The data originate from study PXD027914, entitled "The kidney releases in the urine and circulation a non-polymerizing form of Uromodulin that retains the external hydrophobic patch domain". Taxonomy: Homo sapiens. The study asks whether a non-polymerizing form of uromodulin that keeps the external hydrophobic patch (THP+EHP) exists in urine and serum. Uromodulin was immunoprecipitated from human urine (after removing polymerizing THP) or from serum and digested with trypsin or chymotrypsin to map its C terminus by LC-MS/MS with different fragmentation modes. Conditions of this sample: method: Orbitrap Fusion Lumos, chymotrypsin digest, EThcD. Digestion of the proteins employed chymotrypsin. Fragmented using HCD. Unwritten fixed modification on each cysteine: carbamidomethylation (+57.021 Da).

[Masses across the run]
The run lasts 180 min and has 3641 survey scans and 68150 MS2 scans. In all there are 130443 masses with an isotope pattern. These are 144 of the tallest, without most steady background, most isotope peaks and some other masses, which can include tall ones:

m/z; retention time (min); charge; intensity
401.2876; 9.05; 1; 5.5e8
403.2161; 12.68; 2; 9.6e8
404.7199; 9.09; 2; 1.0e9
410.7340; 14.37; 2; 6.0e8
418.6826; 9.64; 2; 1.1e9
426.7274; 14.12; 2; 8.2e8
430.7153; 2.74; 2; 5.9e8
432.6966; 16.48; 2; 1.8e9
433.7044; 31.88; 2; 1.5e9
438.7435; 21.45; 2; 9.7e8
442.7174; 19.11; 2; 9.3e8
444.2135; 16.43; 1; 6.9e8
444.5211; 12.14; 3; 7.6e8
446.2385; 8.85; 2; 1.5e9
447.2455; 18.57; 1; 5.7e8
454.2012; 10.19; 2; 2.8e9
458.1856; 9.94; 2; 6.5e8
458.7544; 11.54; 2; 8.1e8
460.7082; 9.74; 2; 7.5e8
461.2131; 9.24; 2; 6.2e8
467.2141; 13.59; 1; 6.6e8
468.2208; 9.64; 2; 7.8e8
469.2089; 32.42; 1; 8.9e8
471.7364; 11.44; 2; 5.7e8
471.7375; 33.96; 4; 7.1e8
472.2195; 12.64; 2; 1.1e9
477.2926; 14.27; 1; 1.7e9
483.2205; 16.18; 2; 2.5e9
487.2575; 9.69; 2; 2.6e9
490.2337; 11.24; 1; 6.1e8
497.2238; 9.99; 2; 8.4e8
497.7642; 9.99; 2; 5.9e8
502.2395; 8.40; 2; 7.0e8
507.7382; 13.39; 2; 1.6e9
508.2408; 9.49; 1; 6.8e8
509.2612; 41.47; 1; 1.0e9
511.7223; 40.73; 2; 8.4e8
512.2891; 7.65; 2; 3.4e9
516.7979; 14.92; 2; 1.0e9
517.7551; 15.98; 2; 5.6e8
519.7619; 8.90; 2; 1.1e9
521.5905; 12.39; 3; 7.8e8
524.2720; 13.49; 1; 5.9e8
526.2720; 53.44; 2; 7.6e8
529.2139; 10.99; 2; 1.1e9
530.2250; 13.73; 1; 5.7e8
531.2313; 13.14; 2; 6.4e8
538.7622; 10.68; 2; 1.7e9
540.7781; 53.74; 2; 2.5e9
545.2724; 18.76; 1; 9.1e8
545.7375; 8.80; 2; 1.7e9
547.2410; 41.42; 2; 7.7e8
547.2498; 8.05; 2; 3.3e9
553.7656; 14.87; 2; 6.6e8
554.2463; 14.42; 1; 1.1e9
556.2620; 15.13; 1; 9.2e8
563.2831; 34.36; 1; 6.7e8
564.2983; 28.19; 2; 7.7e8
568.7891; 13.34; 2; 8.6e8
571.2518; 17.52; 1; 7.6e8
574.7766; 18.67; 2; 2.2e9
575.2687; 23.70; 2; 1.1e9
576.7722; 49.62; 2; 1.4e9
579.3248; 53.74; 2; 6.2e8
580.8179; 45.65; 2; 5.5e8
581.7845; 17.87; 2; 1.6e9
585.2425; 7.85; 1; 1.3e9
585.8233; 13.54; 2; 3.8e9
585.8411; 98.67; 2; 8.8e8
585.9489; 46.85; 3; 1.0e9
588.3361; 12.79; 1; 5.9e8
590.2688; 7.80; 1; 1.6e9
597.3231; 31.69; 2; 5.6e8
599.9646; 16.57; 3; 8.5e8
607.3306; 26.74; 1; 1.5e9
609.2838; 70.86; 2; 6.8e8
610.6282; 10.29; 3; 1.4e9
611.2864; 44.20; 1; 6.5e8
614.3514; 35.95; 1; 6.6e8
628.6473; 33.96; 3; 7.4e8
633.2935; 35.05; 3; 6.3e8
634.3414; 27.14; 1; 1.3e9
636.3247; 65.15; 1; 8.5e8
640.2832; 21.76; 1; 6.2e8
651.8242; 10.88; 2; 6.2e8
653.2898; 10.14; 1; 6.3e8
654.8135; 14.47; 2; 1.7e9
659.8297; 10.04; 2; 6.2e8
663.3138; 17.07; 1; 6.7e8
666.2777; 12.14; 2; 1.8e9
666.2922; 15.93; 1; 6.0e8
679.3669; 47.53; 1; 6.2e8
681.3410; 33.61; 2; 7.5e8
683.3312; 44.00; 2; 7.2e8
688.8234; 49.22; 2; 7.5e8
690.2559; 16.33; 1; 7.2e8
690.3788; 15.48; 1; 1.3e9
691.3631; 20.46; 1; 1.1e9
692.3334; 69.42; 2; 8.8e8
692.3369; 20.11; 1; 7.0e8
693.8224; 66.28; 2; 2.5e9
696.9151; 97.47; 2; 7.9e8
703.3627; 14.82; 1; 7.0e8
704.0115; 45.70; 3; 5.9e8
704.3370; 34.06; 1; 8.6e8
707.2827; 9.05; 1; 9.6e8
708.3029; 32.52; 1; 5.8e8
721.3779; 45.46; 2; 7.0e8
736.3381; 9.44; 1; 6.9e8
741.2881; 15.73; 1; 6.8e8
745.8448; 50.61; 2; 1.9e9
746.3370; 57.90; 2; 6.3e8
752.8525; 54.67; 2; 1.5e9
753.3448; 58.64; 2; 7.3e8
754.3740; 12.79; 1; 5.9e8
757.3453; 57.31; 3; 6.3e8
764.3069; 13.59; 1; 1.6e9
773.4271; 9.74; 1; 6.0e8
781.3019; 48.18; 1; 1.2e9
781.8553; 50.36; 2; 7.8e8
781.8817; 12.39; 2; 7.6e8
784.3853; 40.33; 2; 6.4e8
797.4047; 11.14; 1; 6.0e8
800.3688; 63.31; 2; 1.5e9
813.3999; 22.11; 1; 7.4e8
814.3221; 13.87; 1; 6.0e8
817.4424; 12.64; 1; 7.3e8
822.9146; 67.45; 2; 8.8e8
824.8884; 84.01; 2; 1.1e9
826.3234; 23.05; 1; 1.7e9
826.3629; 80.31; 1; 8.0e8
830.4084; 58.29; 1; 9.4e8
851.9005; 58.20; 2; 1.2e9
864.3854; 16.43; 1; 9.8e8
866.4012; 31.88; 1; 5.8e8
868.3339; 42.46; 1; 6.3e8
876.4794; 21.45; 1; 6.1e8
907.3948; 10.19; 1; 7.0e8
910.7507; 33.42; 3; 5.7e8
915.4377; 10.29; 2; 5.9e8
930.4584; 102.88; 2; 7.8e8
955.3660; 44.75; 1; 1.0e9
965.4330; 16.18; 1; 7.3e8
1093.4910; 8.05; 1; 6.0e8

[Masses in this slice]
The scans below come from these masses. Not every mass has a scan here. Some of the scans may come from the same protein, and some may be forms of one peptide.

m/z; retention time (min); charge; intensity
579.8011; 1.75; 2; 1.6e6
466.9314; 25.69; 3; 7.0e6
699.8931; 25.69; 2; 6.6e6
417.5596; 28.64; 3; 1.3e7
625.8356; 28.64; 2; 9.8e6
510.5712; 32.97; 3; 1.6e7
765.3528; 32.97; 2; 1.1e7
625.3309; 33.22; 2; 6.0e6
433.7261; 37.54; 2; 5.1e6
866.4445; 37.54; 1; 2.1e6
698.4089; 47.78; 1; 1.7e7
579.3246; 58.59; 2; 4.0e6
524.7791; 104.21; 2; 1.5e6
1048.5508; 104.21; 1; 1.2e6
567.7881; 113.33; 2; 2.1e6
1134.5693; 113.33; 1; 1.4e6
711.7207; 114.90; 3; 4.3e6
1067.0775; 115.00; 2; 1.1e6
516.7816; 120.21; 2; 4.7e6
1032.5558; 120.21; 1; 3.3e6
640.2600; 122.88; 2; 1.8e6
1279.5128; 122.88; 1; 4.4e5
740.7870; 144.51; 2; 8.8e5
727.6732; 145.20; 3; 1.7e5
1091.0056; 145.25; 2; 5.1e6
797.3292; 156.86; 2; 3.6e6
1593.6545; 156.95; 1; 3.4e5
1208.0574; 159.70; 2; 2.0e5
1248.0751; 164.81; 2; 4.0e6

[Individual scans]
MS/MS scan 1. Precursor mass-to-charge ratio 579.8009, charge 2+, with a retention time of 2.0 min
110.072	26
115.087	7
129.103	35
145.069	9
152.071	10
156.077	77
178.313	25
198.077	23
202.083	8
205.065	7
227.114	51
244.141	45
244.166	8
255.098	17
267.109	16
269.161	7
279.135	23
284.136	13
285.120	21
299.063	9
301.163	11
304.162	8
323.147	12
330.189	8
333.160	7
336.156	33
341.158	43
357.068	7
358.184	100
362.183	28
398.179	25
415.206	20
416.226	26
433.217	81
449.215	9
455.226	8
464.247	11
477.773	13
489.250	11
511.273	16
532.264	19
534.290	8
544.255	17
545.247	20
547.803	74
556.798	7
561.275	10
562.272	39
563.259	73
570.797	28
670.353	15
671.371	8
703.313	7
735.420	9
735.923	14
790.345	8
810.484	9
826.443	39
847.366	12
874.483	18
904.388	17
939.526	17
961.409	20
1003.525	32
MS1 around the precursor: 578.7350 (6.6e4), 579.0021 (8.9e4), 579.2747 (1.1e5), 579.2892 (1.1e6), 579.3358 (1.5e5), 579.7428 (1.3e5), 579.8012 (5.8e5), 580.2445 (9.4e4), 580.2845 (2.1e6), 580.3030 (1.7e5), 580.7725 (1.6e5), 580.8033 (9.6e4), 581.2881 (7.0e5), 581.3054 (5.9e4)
Rank 1: M[Oxidation]GKGVSKAVEH
Assignment confidence: almost certain, 99%
Lower-ranked matches: none in contention
From: Alpha-enolase (ENO1, P06733)
Labelled peaks: 110.07 -> imm H | 156.08 -> y1 | 205.07 -> b2 | 267.11 -> y2-H2O | 269.16 -> b3-CH4SO | 285.12 -> y2 | 333.16 -> b3 | 455.23 -> y4 | 477.77 -> y9++ | 489.25 -> b5 | 547.80 -> precursor-CH4SO++ | 570.80 -> precursor-H2O++ | 670.35 -> y6 | 810.48 -> b9-CH4SO | 826.44 -> y8 | 874.48 -> b9 | 939.53 -> b10-CH4SO | 1003.53 -> b10

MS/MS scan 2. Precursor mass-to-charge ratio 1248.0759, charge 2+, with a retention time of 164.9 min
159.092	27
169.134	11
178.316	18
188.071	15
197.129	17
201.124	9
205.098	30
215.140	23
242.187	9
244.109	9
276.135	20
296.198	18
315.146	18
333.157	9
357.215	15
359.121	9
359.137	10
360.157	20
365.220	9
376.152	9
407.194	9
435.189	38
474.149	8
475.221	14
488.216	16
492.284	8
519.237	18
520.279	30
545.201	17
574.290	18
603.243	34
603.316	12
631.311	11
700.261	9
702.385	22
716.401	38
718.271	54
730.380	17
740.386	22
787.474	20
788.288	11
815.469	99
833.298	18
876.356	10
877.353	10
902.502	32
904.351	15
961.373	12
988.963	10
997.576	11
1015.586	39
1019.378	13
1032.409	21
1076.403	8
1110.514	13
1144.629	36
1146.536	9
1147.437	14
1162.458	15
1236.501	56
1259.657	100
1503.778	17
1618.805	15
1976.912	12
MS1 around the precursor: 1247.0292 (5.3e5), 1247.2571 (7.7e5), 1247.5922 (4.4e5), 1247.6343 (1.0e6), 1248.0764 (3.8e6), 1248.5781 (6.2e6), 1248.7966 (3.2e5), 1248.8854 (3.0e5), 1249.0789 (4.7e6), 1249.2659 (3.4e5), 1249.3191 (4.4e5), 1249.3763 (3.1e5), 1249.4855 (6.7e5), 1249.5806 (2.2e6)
Rank 1: IKDYPVVSIEDPFDQDDWGAW
Assignment confidence: almost certain, 99%
Lower-ranked matches: none in contention
From: Alpha-enolase (ENO1, P06733)
Labelled peaks: 159.09 -> imm W | 169.13 -> int. PV-CO | 197.13 -> int. PV | 201.12 -> int. SI | 205.10 -> y1 | 242.19 -> b2 | 244.11 -> int. WG | 276.14 -> y2 | 296.20 -> int. PVV | 315.15 -> y3-H2O | 333.16 -> y3 | 357.22 -> b3 | 359.12 -> int. DQD | 359.14 -> int. DWG | 360.16 -> int. DPF | 376.15 -> int. DYP | 407.19 -> int. KDY | 474.15 -> int. DQDD | 475.22 -> int. DYPV | 488.22 -> int. PFDQ | 492.28 -> a4 | 519.24 -> y4 | 520.28 -> b4 | 545.20 -> int. QDDW | 603.24 -> int. PFDQD | 716.40 -> b6 | 718.27 -> int. PFDQDD | 787.47 -> a7 | 815.47 -> b7 | 877.35 -> y7 | 902.50 -> b8 | 988.96 -> b17++ | 997.58 -> b9-H2O | 1015.59 -> b9 | 1110.51 -> b19++ | 1144.63 -> b10 | 1236.50 -> y10 | 1259.66 -> b11 | 1503.78 -> b13 | 1618.81 -> b14 | 1976.91 -> b17

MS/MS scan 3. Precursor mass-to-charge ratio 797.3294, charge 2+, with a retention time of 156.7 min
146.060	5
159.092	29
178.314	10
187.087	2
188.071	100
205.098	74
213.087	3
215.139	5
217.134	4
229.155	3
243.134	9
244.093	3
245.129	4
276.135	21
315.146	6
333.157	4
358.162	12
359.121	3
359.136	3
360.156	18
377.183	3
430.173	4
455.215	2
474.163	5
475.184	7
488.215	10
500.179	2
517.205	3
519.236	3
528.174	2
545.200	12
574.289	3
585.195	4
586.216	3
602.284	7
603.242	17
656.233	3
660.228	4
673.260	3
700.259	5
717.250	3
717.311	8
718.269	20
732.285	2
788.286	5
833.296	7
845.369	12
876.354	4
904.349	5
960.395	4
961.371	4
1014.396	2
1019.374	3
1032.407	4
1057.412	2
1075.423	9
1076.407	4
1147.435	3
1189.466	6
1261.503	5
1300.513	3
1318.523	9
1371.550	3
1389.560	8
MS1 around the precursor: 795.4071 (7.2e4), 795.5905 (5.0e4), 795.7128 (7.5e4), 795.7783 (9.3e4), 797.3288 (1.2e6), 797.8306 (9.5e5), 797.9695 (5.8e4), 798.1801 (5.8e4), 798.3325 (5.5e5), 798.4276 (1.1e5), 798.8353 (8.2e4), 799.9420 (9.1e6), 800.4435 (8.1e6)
Relative to scan 2, this peptide measures about 901.49 Da lighter. Recurring here: that scan's y1, y2, y3 and y4. Shifted by that mass: that scan's b10 to 243.13 (b2 here), b11 to 358.16 (b3 here), b13 to 602.28 (b5 here), b14 to 717.31 (b6 here), b17 to 1075.42 (b9 here).
Rank 1: IEDPFDQDDWGAW
Assignment confidence: almost certain, 99%
Lower-ranked matches: none in contention
From: Alpha-enolase (ENO1, P06733)
Labelled peaks: 159.09 -> imm W | 187.09 -> y1-H2O | 205.10 -> y1 | 213.09 -> int. DP | 215.14 -> a2 | 217.13 -> int. PF-CO | 243.13 -> b2 | 244.09 -> int. DQ | 245.13 -> int. PF | 276.14 -> y2 | 315.15 -> y3-H2O | 333.16 -> y3 | 358.16 -> b3 | 359.12 -> int. DQD | 359.14 -> int. DWG | 360.16 -> int. DPF | 430.17 -> int. DWGA | 455.22 -> b4 | 474.16 -> int. DDWG | 475.18 -> int. DPFD | 488.22 -> int. PFDQ | 519.24 -> y4 | 545.20 -> int. QDDW | 574.29 -> a5 | 602.28 -> b5 | 603.24 -> int. PFDQD | 717.31 -> b6 | 718.27 -> int. PFDQDD | 845.37 -> b7 | 960.40 -> b8 | 1057.41 -> b9-H2O | 1075.42 -> b9 | 1261.50 -> b10 | 1300.51 -> b11-H2O | 1318.52 -> b11 | 1371.55 -> b12-H2O | 1389.56 -> b12

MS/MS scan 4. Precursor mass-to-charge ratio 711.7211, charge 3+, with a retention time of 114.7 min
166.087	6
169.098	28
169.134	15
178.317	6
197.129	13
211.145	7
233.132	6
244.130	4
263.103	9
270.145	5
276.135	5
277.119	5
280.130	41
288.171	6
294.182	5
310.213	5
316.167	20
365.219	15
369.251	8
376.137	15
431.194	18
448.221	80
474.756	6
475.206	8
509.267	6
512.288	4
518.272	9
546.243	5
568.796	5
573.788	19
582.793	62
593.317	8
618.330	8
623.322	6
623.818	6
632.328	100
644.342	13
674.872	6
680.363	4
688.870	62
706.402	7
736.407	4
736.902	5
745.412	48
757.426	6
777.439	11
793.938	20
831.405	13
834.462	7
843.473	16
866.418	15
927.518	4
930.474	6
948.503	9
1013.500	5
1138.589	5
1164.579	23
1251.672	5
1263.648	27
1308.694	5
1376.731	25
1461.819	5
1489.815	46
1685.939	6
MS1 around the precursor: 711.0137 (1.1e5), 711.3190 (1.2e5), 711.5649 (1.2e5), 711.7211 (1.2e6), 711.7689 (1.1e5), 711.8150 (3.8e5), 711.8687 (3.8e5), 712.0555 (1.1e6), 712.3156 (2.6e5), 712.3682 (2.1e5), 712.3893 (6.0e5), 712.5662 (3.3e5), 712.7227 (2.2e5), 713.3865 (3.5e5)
Rank 1: RHIADLAGNSEVILPVPAFN
Assignment confidence: almost certain, 99%
Lower-ranked matches: none in contention
From: Alpha-enolase (ENO1, P06733)
Labelled peaks: 169.10 -> int. PA | 169.13 -> int. PV-CO | 197.13 -> int. PV | 211.15 -> int. LP | 263.10 -> y2-NH3 | 280.13 -> y2 | 294.18 -> int. PVP | 310.21 -> int. LPV | 316.17 -> int. PAF | 365.22 -> int. PVPA | 431.19 -> y4-NH3 | 448.22 -> y4 | 474.76 -> b9++ | 509.27 -> b10-H2O++ | 512.29 -> int. PVPAF | 518.27 -> b10++ | 573.79 -> b11-H2O++ | 582.79 -> b11++ | 593.32 -> b5 | 623.32 -> b12-H2O++ | 623.82 -> b12-NH3++ | 632.33 -> b12++ | 644.34 -> y6 | 680.36 -> b13-NH3++ | 688.87 -> b13++ | 706.40 -> b6 | 736.41 -> b14-H2O++ | 736.90 -> b14-NH3++ | 745.41 -> b14++ | 757.43 -> y7 | 777.44 -> b7 | 793.94 -> b15++ | 834.46 -> b8 | 843.47 -> b16++ | 927.52 -> b18++ | 948.50 -> b9 | 1164.58 -> b11 | 1263.65 -> b12 | 1376.73 -> b13 | 1461.82 -> a14 | 1489.82 -> b14 | 1685.94 -> b16

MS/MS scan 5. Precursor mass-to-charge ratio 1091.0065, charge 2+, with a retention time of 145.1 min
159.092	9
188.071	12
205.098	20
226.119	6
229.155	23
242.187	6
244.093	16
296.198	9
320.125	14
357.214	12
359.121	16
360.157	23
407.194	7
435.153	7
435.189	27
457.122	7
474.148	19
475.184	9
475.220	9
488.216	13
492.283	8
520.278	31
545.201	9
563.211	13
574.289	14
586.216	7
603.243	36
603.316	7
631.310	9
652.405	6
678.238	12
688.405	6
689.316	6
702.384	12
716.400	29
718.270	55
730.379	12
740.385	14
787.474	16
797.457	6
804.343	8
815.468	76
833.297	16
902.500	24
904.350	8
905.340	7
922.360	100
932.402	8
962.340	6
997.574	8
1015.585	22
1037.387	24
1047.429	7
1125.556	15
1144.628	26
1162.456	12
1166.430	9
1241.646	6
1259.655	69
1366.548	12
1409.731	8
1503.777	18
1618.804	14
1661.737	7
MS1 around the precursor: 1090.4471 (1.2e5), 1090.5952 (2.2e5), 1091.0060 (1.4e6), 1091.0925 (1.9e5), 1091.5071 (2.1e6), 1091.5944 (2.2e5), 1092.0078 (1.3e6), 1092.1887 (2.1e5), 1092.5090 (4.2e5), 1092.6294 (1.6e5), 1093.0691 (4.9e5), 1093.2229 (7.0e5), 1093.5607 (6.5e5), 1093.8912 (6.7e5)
Compared with scan 2, the neutral mass is about 314.14 Da lighter. The peaks in common include scan 2's b7, b8, b9, b10, b11, b13, b14 and y1. Shifted by that mass: that scan's y7 to 563.21 (y4 here), y10 to 922.36 (y7 here).
Rank 1: IKDYPVVSIEDPFDQDDW
Assignment confidence: almost certain, 99%
Lower-ranked matches: none in contention
From: Alpha-enolase (ENO1, P06733)
Labelled peaks: 159.09 -> imm W | 205.10 -> y1 | 242.19 -> b2 | 244.09 -> int. DQ | 296.20 -> int. PVV | 320.13 -> y2 | 357.21 -> b3 | 359.12 -> int. DQD | 360.16 -> int. DPF | 407.19 -> int. KDY | 435.15 -> y3 | 474.15 -> int. DQDD | 475.18 -> int. DPFD | 475.22 -> int. DYPV | 488.22 -> int. PFDQ | 492.28 -> a4 | 520.28 -> b4 | 545.20 -> y4-H2O | 563.21 -> y4 | 603.24 -> int. PFDQD | 678.24 -> y5 | 688.41 -> a6 | 716.40 -> b6 | 718.27 -> int. PFDQDD | 787.47 -> a7 | 797.46 -> b7-H2O | 815.47 -> b7 | 902.50 -> b8 | 904.35 -> y7-H2O | 905.34 -> y7-NH3 | 922.36 -> y7 | 997.57 -> b9-H2O | 1015.59 -> b9 | 1037.39 -> y8 | 1144.63 -> b10 | 1166.43 -> y9 | 1241.65 -> b11-H2O | 1259.66 -> b11 | 1366.55 -> y11 | 1503.78 -> b13 | 1618.80 -> b14 | 1661.74 -> y14

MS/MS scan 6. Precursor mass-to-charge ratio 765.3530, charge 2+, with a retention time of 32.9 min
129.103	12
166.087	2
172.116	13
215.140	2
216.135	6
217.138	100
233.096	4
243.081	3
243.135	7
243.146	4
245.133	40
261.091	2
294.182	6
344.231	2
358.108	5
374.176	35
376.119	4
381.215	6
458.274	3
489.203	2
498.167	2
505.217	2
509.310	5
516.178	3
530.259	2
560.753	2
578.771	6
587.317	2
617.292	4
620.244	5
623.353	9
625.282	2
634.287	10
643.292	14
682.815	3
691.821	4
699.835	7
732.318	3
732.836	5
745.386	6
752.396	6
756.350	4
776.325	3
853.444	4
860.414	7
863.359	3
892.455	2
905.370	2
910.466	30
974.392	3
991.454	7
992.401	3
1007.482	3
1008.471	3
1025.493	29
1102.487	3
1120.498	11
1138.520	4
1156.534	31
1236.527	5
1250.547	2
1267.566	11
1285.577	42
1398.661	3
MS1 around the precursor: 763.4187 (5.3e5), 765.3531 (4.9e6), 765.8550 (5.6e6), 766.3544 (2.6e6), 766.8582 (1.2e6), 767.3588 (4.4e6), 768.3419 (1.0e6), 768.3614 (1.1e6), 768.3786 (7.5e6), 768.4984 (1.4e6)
Rank 1: MIEMDGTENKSKF
Assignment confidence: almost certain, 99%
Lower-ranked matches: none in contention
From: Alpha-enolase (ENO1, P06733)
Labelled peaks: 166.09 -> y1 | 215.14 -> int. IE-CO | 216.14 -> int. KS | 217.14 -> a2 | 233.10 -> int. EM-CO | 243.08 -> int. EM-H2O | 243.14 -> int. IE | 243.15 -> int. NK | 245.13 -> b2 | 261.09 -> int. EM | 294.18 -> y2 | 344.23 -> int. KSK | 358.11 -> int. EMD-H2O | 374.18 -> b3 | 376.12 -> int. EMD | 381.22 -> y3 | 458.27 -> int. NKSK | 489.20 -> int. IEMD | 505.22 -> b4 | 509.31 -> y4 | 578.77 -> y10++ | 620.24 -> b5 | 623.35 -> y5 | 634.29 -> y11-H2O++ | 643.29 -> y11++ | 682.82 -> b12++ | 699.84 -> y12++ | 752.40 -> y6 | 756.35 -> precursor-H2O++ | 853.44 -> y7 | 892.46 -> y8-H2O | 910.47 -> y8 | 1007.48 -> y9-H2O | 1008.47 -> y9-NH3 | 1025.49 -> y9 | 1138.52 -> y10-H2O | 1156.53 -> y10 | 1236.53 -> b11 | 1267.57 -> y11-H2O | 1285.58 -> y11 | 1398.66 -> y12

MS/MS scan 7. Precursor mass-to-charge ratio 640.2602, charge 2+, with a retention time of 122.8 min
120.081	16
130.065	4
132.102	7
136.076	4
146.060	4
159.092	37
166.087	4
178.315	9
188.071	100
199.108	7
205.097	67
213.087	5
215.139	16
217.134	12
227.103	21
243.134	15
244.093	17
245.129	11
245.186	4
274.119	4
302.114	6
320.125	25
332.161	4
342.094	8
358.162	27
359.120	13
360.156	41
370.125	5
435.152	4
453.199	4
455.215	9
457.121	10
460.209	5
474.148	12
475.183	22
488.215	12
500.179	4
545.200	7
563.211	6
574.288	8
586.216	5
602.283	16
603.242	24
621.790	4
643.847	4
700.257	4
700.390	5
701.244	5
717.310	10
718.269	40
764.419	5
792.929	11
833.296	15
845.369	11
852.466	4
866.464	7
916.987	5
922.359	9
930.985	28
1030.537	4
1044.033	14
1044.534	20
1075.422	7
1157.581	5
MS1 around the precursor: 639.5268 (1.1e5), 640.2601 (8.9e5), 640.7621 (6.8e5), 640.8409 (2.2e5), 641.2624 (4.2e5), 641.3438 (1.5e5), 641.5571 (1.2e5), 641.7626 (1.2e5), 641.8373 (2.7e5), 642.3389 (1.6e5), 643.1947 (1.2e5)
Compared with scan 3, this peptide measures about 314.14 Da lighter. Recurring here: scan 3's b2, b3, b4, b5, b6, b7, b9 and y1.
Rank 1: IEDPFDQDDW
Assignment confidence: almost certain, 99%
Lower-ranked matches: none in contention
From: Alpha-enolase (ENO1, P06733) (or a close relative)
Labelled peaks: 120.08 -> imm F | 159.09 -> imm W | 205.10 -> y1 | 215.14 -> a2 | 243.13 -> b2 | 302.11 -> y2-H2O | 320.13 -> y2 | 358.16 -> b3 | 359.12 -> int. DQD | 360.16 -> int. DPF | 435.15 -> y3 | 455.22 -> b4 | 474.15 -> int. DQDD | 475.18 -> int. DPFD | 488.22 -> int. PFDQ | 545.20 -> y4-H2O | 563.21 -> y4 | 574.29 -> a5 | 602.28 -> b5 | 603.24 -> int. PFDQD | 717.31 -> b6 | 718.27 -> int. PFDQDD | 845.37 -> b7 | 922.36 -> y7 | 1075.42 -> b9

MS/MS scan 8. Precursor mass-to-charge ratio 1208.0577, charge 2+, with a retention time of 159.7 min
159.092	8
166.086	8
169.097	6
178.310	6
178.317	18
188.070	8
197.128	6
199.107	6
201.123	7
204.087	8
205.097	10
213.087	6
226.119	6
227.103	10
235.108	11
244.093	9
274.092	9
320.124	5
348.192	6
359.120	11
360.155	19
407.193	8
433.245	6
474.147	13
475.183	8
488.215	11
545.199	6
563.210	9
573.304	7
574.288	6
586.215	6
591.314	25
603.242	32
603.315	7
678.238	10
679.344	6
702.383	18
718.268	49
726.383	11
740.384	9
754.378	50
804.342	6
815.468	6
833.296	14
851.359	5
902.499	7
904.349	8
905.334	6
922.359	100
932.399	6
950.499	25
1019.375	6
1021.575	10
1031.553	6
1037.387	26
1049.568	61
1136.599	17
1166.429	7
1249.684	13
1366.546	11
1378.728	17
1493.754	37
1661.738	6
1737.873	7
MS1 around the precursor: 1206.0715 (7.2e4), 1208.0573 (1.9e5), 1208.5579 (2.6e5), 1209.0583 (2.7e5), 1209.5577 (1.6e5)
Compared with scan 5, the neutral mass is about 234.10 Da heavier. Shared peaks include that scan's y2, y4, y5, y7, y8, y9, y11 and y14. Moved by the same mass: that scan's b3 to 591.31 (b5 here), b4 to 754.38 (b6 here), b6 to 950.50 (b8 here), b7 to 1049.57 (b9 here), b8 to 1136.60 (b10 here).
Rank 1: SFIKDYPVVSIEDPFDQDDW
Assignment confidence: almost certain, 99%
Lower-ranked matches: none in contention
From: Alpha-enolase (ENO1, P06733)
Labelled peaks: 159.09 -> imm W | 197.13 -> int. PV | 201.12 -> int. SI | 205.10 -> y1 | 213.09 -> int. DP | 235.11 -> b2 | 244.09 -> int. DQ | 320.12 -> y2 | 348.19 -> b3 | 359.12 -> int. DQD | 360.16 -> int. DPF | 407.19 -> int. KDY | 474.15 -> int. DQDD | 475.18 -> int. DPFD | 488.22 -> int. PFDQ | 545.20 -> y4-H2O | 563.21 -> y4 | 573.30 -> b5-H2O | 574.29 -> b5-NH3 | 591.31 -> b5 | 603.24 -> int. PFDQD | 678.24 -> y5 | 718.27 -> int. PFDQDD | 726.38 -> a6 | 754.38 -> b6 | 904.35 -> y7-H2O | 905.33 -> y7-NH3 | 922.36 -> y7 | 950.50 -> b8 | 1019.38 -> y8-H2O | 1021.58 -> a9 | 1031.55 -> b9-H2O | 1037.39 -> y8 | 1049.57 -> b9 | 1136.60 -> b10 | 1166.43 -> y9 | 1249.68 -> b11 | 1366.55 -> y11 | 1378.73 -> b12 | 1493.75 -> b13 | 1661.74 -> y14 | 1737.87 -> b15

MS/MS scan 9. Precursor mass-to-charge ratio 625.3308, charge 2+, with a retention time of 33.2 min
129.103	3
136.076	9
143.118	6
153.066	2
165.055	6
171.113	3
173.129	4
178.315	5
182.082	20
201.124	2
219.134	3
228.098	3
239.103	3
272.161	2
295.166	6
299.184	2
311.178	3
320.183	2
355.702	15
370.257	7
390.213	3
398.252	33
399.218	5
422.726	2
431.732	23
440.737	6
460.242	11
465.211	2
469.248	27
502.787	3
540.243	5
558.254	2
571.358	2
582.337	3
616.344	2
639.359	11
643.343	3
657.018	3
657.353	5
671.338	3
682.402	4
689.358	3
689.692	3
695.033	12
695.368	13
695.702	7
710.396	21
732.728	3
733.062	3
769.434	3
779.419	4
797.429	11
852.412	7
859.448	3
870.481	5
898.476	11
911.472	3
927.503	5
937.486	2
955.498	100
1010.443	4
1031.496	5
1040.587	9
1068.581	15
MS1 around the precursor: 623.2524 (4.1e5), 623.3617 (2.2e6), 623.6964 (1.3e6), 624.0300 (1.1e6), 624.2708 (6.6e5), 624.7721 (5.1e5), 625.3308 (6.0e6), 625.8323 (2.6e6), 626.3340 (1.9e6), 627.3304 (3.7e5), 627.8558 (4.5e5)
Rank 1: RAAVPSGASTGIY
Assignment confidence: almost certain, 99%
Lower-ranked matches: none in contention
From: Alpha-enolase (ENO1, P06733) (or a close relative)
Labelled peaks: 136.08 -> imm Y | 143.12 -> int. AV-CO | 171.11 -> int. AV | 182.08 -> y1 | 272.16 -> int. TGI | 295.17 -> y2 | 299.18 -> b3 | 311.18 -> b7-H2O++ | 320.18 -> b7++ | 355.70 -> b8++ | 370.26 -> a4 | 390.21 -> b9-H2O++ | 398.25 -> b4 | 399.22 -> b9++ | 440.74 -> b10-H2O++ | 469.25 -> b11-H2O++ | 582.34 -> b6 | 639.36 -> b7 | 682.40 -> a8 | 710.40 -> b8 | 769.43 -> a9 | 779.42 -> b9-H2O | 797.43 -> b9 | 852.41 -> y9 | 870.48 -> a10 | 898.48 -> b10 | 927.50 -> a11 | 937.49 -> b11-H2O | 955.50 -> b11 | 1040.59 -> a12 | 1068.58 -> b12

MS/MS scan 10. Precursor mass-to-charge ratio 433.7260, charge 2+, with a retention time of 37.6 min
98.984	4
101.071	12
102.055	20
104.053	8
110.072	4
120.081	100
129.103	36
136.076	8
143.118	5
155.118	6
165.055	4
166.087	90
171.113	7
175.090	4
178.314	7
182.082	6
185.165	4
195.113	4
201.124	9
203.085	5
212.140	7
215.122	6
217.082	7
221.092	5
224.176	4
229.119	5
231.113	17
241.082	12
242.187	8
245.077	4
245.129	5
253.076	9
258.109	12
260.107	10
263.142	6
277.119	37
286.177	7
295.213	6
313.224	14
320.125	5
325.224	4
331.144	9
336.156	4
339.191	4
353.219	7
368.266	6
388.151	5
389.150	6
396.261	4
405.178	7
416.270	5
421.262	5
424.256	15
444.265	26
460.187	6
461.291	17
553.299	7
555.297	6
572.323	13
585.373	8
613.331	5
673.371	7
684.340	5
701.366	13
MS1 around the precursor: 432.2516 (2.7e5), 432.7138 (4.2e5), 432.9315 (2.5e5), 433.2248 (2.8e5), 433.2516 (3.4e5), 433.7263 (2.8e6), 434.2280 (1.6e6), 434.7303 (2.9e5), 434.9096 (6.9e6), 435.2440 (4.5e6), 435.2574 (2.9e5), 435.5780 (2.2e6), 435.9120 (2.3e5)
Rank 1: KLAMQEF
Assignment confidence: almost certain, 99%
Lower-ranked matches: none in contention
From: Alpha-enolase (ENO1, P06733) (or a close relative)
Labelled peaks: 101.07 -> imm Q | 102.06 -> imm E | 104.05 -> imm M | 120.08 -> imm F | 166.09 -> y1 | 175.09 -> int. AM-CO | 203.09 -> int. AM | 224.18 -> b2-H2O | 242.19 -> b2 | 258.11 -> int. QE | 260.11 -> int. MQ | 277.12 -> y2-H2O | 295.21 -> b3-H2O | 313.22 -> b3 | 331.14 -> int. AMQ | 389.15 -> int. MQE | 405.18 -> y3-H2O | 416.27 -> a4 | 444.27 -> b4 | 460.19 -> int. AMQE | 555.30 -> b5-NH3 | 572.32 -> b5 | 673.37 -> a6 | 684.34 -> b6-NH3 | 701.37 -> b6

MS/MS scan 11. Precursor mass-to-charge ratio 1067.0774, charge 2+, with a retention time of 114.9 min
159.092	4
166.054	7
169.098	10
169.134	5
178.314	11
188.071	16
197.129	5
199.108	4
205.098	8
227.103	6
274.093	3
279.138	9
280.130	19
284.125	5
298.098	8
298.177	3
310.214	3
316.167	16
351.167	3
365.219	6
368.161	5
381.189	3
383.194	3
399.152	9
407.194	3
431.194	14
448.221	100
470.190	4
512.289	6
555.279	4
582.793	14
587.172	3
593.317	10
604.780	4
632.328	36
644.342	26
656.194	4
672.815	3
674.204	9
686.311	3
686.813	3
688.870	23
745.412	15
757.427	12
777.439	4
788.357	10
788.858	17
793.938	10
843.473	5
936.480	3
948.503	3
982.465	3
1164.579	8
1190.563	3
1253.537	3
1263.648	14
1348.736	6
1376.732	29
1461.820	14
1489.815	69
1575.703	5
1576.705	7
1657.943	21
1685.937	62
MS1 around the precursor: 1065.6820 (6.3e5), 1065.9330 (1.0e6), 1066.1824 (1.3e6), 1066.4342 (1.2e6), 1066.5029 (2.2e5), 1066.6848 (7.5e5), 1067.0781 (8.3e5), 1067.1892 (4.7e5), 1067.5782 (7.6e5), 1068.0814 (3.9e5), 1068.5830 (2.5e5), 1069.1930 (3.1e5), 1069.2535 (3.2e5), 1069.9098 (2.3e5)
The same neutral mass as scan 4, in a different charge state and at about the same time. The peaks in common include that scan's b14++, b15++, b16, b16++, y2, y4, y6 and y7.
Rank 1: RHIADLAGNSEVILPVPAFN
Assignment confidence: almost certain, 99%
Lower-ranked matches: none in contention
From: Alpha-enolase (ENO1, P06733)
Labelled peaks: 169.10 -> int. PA | 169.13 -> int. PV-CO | 197.13 -> int. PV | 280.13 -> y2 | 310.21 -> int. LPV | 316.17 -> int. PAF | 351.17 -> y3 | 365.22 -> int. PVPA | 431.19 -> y4-NH3 | 448.22 -> y4 | 512.29 -> int. PVPAF | 582.79 -> b11++ | 593.32 -> b5 | 632.33 -> b12++ | 644.34 -> y6 | 688.87 -> b13++ | 745.41 -> b14++ | 757.43 -> y7 | 777.44 -> b7 | 793.94 -> b15++ | 843.47 -> b16++ | 948.50 -> b9 | 1164.58 -> b11 | 1263.65 -> b12 | 1348.74 -> a13 | 1376.73 -> b13 | 1461.82 -> a14 | 1489.82 -> b14 | 1657.94 -> a16 | 1685.94 -> b16

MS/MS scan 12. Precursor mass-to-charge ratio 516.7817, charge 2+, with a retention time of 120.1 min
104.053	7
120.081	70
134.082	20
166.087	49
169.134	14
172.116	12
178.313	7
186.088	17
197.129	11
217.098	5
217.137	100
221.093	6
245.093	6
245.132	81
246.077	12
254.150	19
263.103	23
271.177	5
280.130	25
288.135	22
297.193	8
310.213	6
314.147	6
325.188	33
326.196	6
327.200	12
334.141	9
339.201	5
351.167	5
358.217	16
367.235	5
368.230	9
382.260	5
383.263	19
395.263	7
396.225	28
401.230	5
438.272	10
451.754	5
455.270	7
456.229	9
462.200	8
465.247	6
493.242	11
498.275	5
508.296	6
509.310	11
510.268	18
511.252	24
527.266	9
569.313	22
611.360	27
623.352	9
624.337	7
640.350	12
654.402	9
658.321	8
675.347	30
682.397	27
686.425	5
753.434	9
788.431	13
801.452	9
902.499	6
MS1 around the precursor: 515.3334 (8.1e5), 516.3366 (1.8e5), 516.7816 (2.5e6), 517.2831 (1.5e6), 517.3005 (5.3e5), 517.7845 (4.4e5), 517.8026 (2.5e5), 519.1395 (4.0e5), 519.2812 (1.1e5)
Rank 1: MILPVGAANF
Assignment confidence: almost certain, 99%
Lower-ranked matches: none in contention
From: Alpha-enolase (ENO1, P06733)
Labelled peaks: 104.05 -> imm M | 120.08 -> imm F | 166.09 -> y1 | 169.13 -> int. PV-CO | 186.09 -> int. AN | 197.13 -> int. PV | 217.14 -> a2 | 245.13 -> b2 | 254.15 -> int. PVG | 263.10 -> y2-NH3 | 280.13 -> y2 | 310.21 -> int. LPV | 314.15 -> int. GAAN | 325.19 -> int. PVGA | 334.14 -> y3-NH3 | 351.17 -> y3 | 358.22 -> b3 | 367.24 -> int. LPVG | 396.23 -> int. PVGAA | 455.27 -> b4 | 462.20 -> y5-NH3 | 510.27 -> int. PVGAAN | 611.36 -> b6 | 654.40 -> a7 | 658.32 -> y7-NH3 | 675.35 -> y7 | 682.40 -> b7 | 753.43 -> b8 | 788.43 -> y8

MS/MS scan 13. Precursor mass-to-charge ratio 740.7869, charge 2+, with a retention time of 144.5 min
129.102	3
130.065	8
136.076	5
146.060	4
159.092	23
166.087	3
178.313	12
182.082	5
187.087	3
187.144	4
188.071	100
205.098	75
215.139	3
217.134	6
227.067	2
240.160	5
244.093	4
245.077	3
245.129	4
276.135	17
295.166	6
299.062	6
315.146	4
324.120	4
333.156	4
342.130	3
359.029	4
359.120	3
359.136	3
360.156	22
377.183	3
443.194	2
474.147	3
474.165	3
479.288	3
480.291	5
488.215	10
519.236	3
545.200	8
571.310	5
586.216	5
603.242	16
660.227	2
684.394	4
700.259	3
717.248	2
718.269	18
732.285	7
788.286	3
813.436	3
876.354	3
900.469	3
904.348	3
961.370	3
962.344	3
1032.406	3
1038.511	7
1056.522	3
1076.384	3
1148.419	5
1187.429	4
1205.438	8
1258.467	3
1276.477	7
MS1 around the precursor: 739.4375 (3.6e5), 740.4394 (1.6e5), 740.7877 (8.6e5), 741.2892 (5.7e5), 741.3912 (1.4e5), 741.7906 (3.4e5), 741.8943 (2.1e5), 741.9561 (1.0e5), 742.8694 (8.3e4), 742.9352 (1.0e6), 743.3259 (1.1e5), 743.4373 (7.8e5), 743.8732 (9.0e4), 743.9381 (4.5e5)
Compared with scan 3, this peptide measures about 113.09 Da lighter. Recurring here: that scan's y1, y2, y3 and y4. Moved by the same mass: that scan's b3 to 245.08 (b2 here), b4 to 342.13 (b3 here), b7 to 732.29 (b6 here), b9 to 962.34 (b8 here), b10 to 1148.42 (b9 here).
Rank 1: EDPFDQDDWGAW
Assignment confidence: almost certain, 99%
Lower-ranked matches: none in contention
From: Alpha-enolase (ENO1, P06733)
Labelled peaks: 159.09 -> imm W | 187.09 -> y1-H2O | 205.10 -> y1 | 227.07 -> b2-H2O | 245.08 -> b2 | 276.14 -> y2 | 315.15 -> y3-H2O | 324.12 -> b3-H2O | 333.16 -> y3 | 342.13 -> b3 | 359.12 -> int. DQD | 359.14 -> int. DWG | 360.16 -> int. DPF | 474.15 -> int. DQDD | 474.17 -> int. DDWG | 488.22 -> int. PFDQ | 519.24 -> y4 | 545.20 -> int. QDDW | 586.22 -> b5-H2O | 603.24 -> int. PFDQD | 718.27 -> int. PFDQDD | 732.29 -> b6 | 962.34 -> b8 | 1148.42 -> b9 | 1187.43 -> b10-H2O | 1205.44 -> b10 | 1258.47 -> b11-H2O | 1276.48 -> b11

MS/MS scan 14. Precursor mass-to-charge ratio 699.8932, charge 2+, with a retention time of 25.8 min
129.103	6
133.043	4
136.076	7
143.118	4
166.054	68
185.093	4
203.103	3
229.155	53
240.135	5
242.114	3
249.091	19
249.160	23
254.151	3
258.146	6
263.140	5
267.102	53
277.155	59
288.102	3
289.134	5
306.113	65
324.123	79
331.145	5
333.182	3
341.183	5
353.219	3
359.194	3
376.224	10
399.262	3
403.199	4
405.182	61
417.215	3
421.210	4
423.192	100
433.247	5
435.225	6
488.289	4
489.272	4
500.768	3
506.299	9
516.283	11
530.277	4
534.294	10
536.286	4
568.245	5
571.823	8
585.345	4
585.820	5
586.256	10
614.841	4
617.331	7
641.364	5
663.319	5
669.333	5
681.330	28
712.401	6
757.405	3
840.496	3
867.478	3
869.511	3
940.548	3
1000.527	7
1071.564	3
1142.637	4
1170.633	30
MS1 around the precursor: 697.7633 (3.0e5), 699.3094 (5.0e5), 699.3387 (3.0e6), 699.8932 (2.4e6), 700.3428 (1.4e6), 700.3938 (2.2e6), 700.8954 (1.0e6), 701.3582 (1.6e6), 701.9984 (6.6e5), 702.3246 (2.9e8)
Rank 1: AVCKAGAVEKGVPL
Assignment confidence: highly likely, 90%
Lower-ranked matches: none in contention
From: Alpha-enolase (ENO1, P06733)
Labelled peaks: 133.04 -> imm C(cam) | 143.12 -> a2 | 229.16 -> y2 | 331.15 -> b3 | 530.28 -> b5 | 536.29 -> b11++ | 585.82 -> b12++ | 614.84 -> y12++ | 757.41 -> b8 | 869.51 -> y9 | 940.55 -> y10 | 1071.56 -> b11 | 1142.64 -> a12 | 1170.63 -> b12

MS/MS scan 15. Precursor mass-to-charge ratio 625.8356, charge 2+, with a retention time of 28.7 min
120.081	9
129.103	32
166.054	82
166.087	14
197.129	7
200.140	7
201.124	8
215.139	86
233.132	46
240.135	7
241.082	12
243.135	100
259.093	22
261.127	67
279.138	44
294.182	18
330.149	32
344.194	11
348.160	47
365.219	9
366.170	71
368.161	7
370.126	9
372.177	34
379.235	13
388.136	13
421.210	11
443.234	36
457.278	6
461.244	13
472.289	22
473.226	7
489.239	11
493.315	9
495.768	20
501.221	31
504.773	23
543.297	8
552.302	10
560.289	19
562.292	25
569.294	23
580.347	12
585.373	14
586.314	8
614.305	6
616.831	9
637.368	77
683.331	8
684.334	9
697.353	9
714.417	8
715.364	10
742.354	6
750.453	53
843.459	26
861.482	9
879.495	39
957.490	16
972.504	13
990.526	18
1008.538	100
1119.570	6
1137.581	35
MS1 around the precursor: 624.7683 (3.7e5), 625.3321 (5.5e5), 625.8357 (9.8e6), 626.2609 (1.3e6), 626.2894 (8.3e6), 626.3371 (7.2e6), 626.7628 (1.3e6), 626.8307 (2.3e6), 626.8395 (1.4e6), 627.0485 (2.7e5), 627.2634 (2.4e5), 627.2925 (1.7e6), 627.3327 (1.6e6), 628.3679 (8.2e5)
Rank 1: IEEELGSKAKF
Assignment confidence: almost certain, 99%
Lower-ranked matches: none in contention
From: Alpha-enolase (ENO1, P06733)
Labelled peaks: 120.08 -> imm F | 166.09 -> y1 | 200.14 -> int. KA | 215.14 -> a2 | 241.08 -> int. EE-H2O | 243.14 -> b2 | 259.09 -> int. EE | 294.18 -> y2 | 344.19 -> int. GSKA | 365.22 -> y3 | 370.13 -> int. EEE-H2O | 372.18 -> b3 | 388.14 -> int. EEE | 473.23 -> a4 | 493.32 -> y4 | 495.77 -> y9-H2O++ | 501.22 -> b4 | 504.77 -> y9++ | 543.30 -> b10++ | 560.29 -> y10-H2O++ | 569.29 -> y10++ | 580.35 -> y5 | 614.31 -> b5 | 616.83 -> precursor-H2O++ | 637.37 -> y6 | 750.45 -> y7 | 861.48 -> y8-H2O | 879.50 -> y8 | 957.49 -> b9 | 990.53 -> y9-H2O | 1008.54 -> y9 | 1119.57 -> y10-H2O | 1137.58 -> y10

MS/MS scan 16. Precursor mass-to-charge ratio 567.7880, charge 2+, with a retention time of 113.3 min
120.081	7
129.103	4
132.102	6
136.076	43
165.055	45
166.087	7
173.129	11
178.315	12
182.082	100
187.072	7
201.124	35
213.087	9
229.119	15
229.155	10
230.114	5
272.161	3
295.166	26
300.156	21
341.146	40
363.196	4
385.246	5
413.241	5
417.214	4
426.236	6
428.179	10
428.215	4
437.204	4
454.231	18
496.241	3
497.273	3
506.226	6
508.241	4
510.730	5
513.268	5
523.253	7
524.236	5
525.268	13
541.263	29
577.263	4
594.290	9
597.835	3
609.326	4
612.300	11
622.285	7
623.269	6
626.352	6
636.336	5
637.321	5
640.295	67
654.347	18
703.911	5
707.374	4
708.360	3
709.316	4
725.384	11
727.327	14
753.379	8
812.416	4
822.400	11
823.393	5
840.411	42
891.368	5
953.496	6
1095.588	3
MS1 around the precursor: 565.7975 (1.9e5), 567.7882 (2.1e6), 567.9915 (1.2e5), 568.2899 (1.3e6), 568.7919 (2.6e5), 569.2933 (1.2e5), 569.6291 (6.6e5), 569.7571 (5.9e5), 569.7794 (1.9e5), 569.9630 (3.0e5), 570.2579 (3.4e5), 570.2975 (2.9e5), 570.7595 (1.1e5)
Rank 1: ISPDQLADLY
Assignment confidence: almost certain, 99%
Lower-ranked matches: none in contention
From: Alpha-enolase (ENO1, P06733)
Labelled peaks: 136.08 -> imm Y | 173.13 -> a2 | 182.08 -> y1 | 187.07 -> int. AD | 201.12 -> b2 | 213.09 -> int. PD | 229.12 -> int. DL | 295.17 -> y2 | 300.16 -> int. LAD | 341.15 -> int. PDQ | 413.24 -> int. LADL | 428.18 -> int. SPDQ | 428.22 -> int. DQLA | 454.23 -> int. PDQL | 513.27 -> a5 | 523.25 -> b5-H2O | 524.24 -> b5-NH3 | 525.27 -> int. PDQLA | 541.26 -> b5 | 626.35 -> a6 | 636.34 -> b6-H2O | 637.32 -> b6-NH3 | 640.30 -> int. PDQLAD | 654.35 -> b6 | 707.37 -> b7-H2O | 708.36 -> b7-NH3 | 725.38 -> b7 | 812.42 -> a8 | 822.40 -> b8-H2O | 823.39 -> b8-NH3 | 840.41 -> b8 | 953.50 -> b9

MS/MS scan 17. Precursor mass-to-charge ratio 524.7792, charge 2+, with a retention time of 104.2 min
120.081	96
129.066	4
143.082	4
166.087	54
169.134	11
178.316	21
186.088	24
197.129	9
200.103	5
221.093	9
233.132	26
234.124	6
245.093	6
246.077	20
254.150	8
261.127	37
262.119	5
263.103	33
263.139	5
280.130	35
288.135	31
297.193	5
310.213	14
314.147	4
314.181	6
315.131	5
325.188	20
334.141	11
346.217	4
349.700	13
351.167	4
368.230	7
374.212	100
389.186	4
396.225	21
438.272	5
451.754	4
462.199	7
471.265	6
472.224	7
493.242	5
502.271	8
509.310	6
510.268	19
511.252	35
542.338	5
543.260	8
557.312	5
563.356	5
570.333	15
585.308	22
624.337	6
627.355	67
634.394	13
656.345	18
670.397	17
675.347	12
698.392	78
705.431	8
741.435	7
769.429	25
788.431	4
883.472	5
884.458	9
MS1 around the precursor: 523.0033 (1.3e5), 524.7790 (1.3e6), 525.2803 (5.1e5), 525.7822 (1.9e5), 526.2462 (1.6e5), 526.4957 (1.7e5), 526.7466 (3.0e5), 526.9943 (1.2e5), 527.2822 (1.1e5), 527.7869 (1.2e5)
Against scan 12, the neutral mass is about 15.99 Da heavier. Shared peaks include scan 12's y1, y2, y3, y7 and y8. Shifted by that mass: scan 12's b2 to 261.13, b3 to 374.21, b4 to 471.27, b6 to 627.36, b7 to 698.39.
Rank 1: M[Oxidation]ILPVGAANF
Assignment confidence: almost certain, 99%
Lower-ranked matches: none in contention
From: Alpha-enolase (ENO1, P06733)
Labelled peaks: 120.08 -> imm F | 129.07 -> int. GA | 143.08 -> int. AA | 166.09 -> y1 | 186.09 -> int. AN | 197.13 -> b2-CH4SO | 200.10 -> int. GAA | 233.13 -> a2 | 254.15 -> int. PVG | 261.13 -> b2 | 262.12 -> y2-H2O | 263.10 -> y2-NH3 | 280.13 -> y2 | 310.21 -> b3-CH4SO | 314.15 -> int. GAAN | 325.19 -> int. PVGA | 334.14 -> y3-NH3 | 346.22 -> a3 | 351.17 -> y3 | 374.21 -> b3 | 396.23 -> int. PVGAA | 462.20 -> y5-NH3 | 471.27 -> b4 | 510.27 -> int. PVGAAN | 542.34 -> a5 | 563.36 -> b6-CH4SO | 570.33 -> b5 | 627.36 -> b6 | 634.39 -> b7-CH4SO | 670.40 -> a7 | 675.35 -> y7 | 698.39 -> b7 | 705.43 -> b8-CH4SO | 741.44 -> a8 | 769.43 -> b8 | 788.43 -> y8 | 883.47 -> b9

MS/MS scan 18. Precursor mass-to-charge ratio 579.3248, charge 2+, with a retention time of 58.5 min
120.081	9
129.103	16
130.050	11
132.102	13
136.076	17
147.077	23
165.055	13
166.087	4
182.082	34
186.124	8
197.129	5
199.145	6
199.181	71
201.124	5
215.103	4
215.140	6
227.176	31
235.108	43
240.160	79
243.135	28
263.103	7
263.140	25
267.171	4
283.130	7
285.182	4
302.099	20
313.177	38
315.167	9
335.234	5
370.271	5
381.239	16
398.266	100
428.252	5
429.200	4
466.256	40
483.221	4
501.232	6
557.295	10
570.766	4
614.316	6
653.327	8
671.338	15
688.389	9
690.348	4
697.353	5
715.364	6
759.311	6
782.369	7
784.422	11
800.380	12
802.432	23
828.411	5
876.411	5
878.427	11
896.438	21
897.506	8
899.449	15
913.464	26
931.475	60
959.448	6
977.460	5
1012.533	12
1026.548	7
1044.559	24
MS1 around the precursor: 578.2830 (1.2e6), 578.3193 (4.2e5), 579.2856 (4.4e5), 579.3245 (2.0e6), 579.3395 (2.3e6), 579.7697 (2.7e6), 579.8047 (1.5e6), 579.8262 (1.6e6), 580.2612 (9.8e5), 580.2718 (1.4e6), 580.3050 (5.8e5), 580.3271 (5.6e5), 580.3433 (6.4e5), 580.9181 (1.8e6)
Rank 1: LENKEGLELL
Assignment confidence: about even, 50%
Lower-ranked matches: ILENKEGLEL (about even, 40%)
Labelled peaks (first sequence): 132.10 -> y1 | 215.14 -> a2 | 227.18 -> y2-H2O | 243.14 -> b2 | 614.32 -> b5 | 653.33 -> b6-H2O | 671.34 -> b6 | 784.42 -> b7 | 896.44 -> b8-NH3 | 897.51 -> y8-H2O | 913.46 -> b8 | 1026.55 -> b9 | 1044.56 -> y9

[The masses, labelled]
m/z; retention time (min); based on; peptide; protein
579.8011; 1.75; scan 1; M[Oxidation]GKGVSKAVEH; ENO1
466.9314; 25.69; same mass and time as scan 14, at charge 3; AVCKAGAVEKGVPL; ENO1
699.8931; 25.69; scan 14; AVCKAGAVEKGVPL; ENO1
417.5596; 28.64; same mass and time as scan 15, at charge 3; IEEELGSKAKF; ENO1
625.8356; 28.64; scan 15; IEEELGSKAKF; ENO1
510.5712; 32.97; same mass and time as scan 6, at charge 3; MIEMDGTENKSKF; ENO1
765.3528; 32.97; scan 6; MIEMDGTENKSKF; ENO1
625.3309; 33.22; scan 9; RAAVPSGASTGIY; ENO1 (or a close relative)
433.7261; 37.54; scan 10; KLAMQEF; ENO1 (or a close relative)
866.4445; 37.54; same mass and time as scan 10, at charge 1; KLAMQEF; ENO1 (or a close relative)
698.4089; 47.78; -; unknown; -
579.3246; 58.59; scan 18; LENKEGLELL (only a guess); -
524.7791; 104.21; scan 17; M[Oxidation]ILPVGAANF; ENO1
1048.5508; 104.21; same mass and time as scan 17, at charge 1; M[Oxidation]ILPVGAANF; ENO1
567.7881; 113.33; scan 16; ISPDQLADLY; ENO1
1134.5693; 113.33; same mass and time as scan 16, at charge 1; ISPDQLADLY; ENO1
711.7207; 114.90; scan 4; RHIADLAGNSEVILPVPAFN; ENO1
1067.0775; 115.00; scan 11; RHIADLAGNSEVILPVPAFN; ENO1
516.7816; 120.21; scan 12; MILPVGAANF; ENO1
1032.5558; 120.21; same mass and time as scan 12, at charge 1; MILPVGAANF; ENO1
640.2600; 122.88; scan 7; IEDPFDQDDW; ENO1 (or a close relative)
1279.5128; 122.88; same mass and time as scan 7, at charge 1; IEDPFDQDDW; ENO1 (or a close relative)
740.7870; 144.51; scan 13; EDPFDQDDWGAW; ENO1
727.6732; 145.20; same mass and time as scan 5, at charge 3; IKDYPVVSIEDPFDQDDW; ENO1
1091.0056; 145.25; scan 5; IKDYPVVSIEDPFDQDDW; ENO1
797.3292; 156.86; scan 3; IEDPFDQDDWGAW; ENO1
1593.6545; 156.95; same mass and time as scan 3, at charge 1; IEDPFDQDDWGAW; ENO1
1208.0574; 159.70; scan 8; SFIKDYPVVSIEDPFDQDDW; ENO1
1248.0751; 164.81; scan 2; IKDYPVVSIEDPFDQDDWGAW; ENO1

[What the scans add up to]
- Scans 1, 2, 3, 4, 5, 6, 7, 8, 9, 10, 11, 12, 13, 14, 15, 16 and 17: 15 peptides of Alpha-enolase (ENO1, P06733). These scans cover residues 32-44, 58-68, 94-106, 117-130, 132-151, 162-178, 271-280, 282-304 and 413-423 of its 434 residues. 3 of the peptides could also come from a close relative.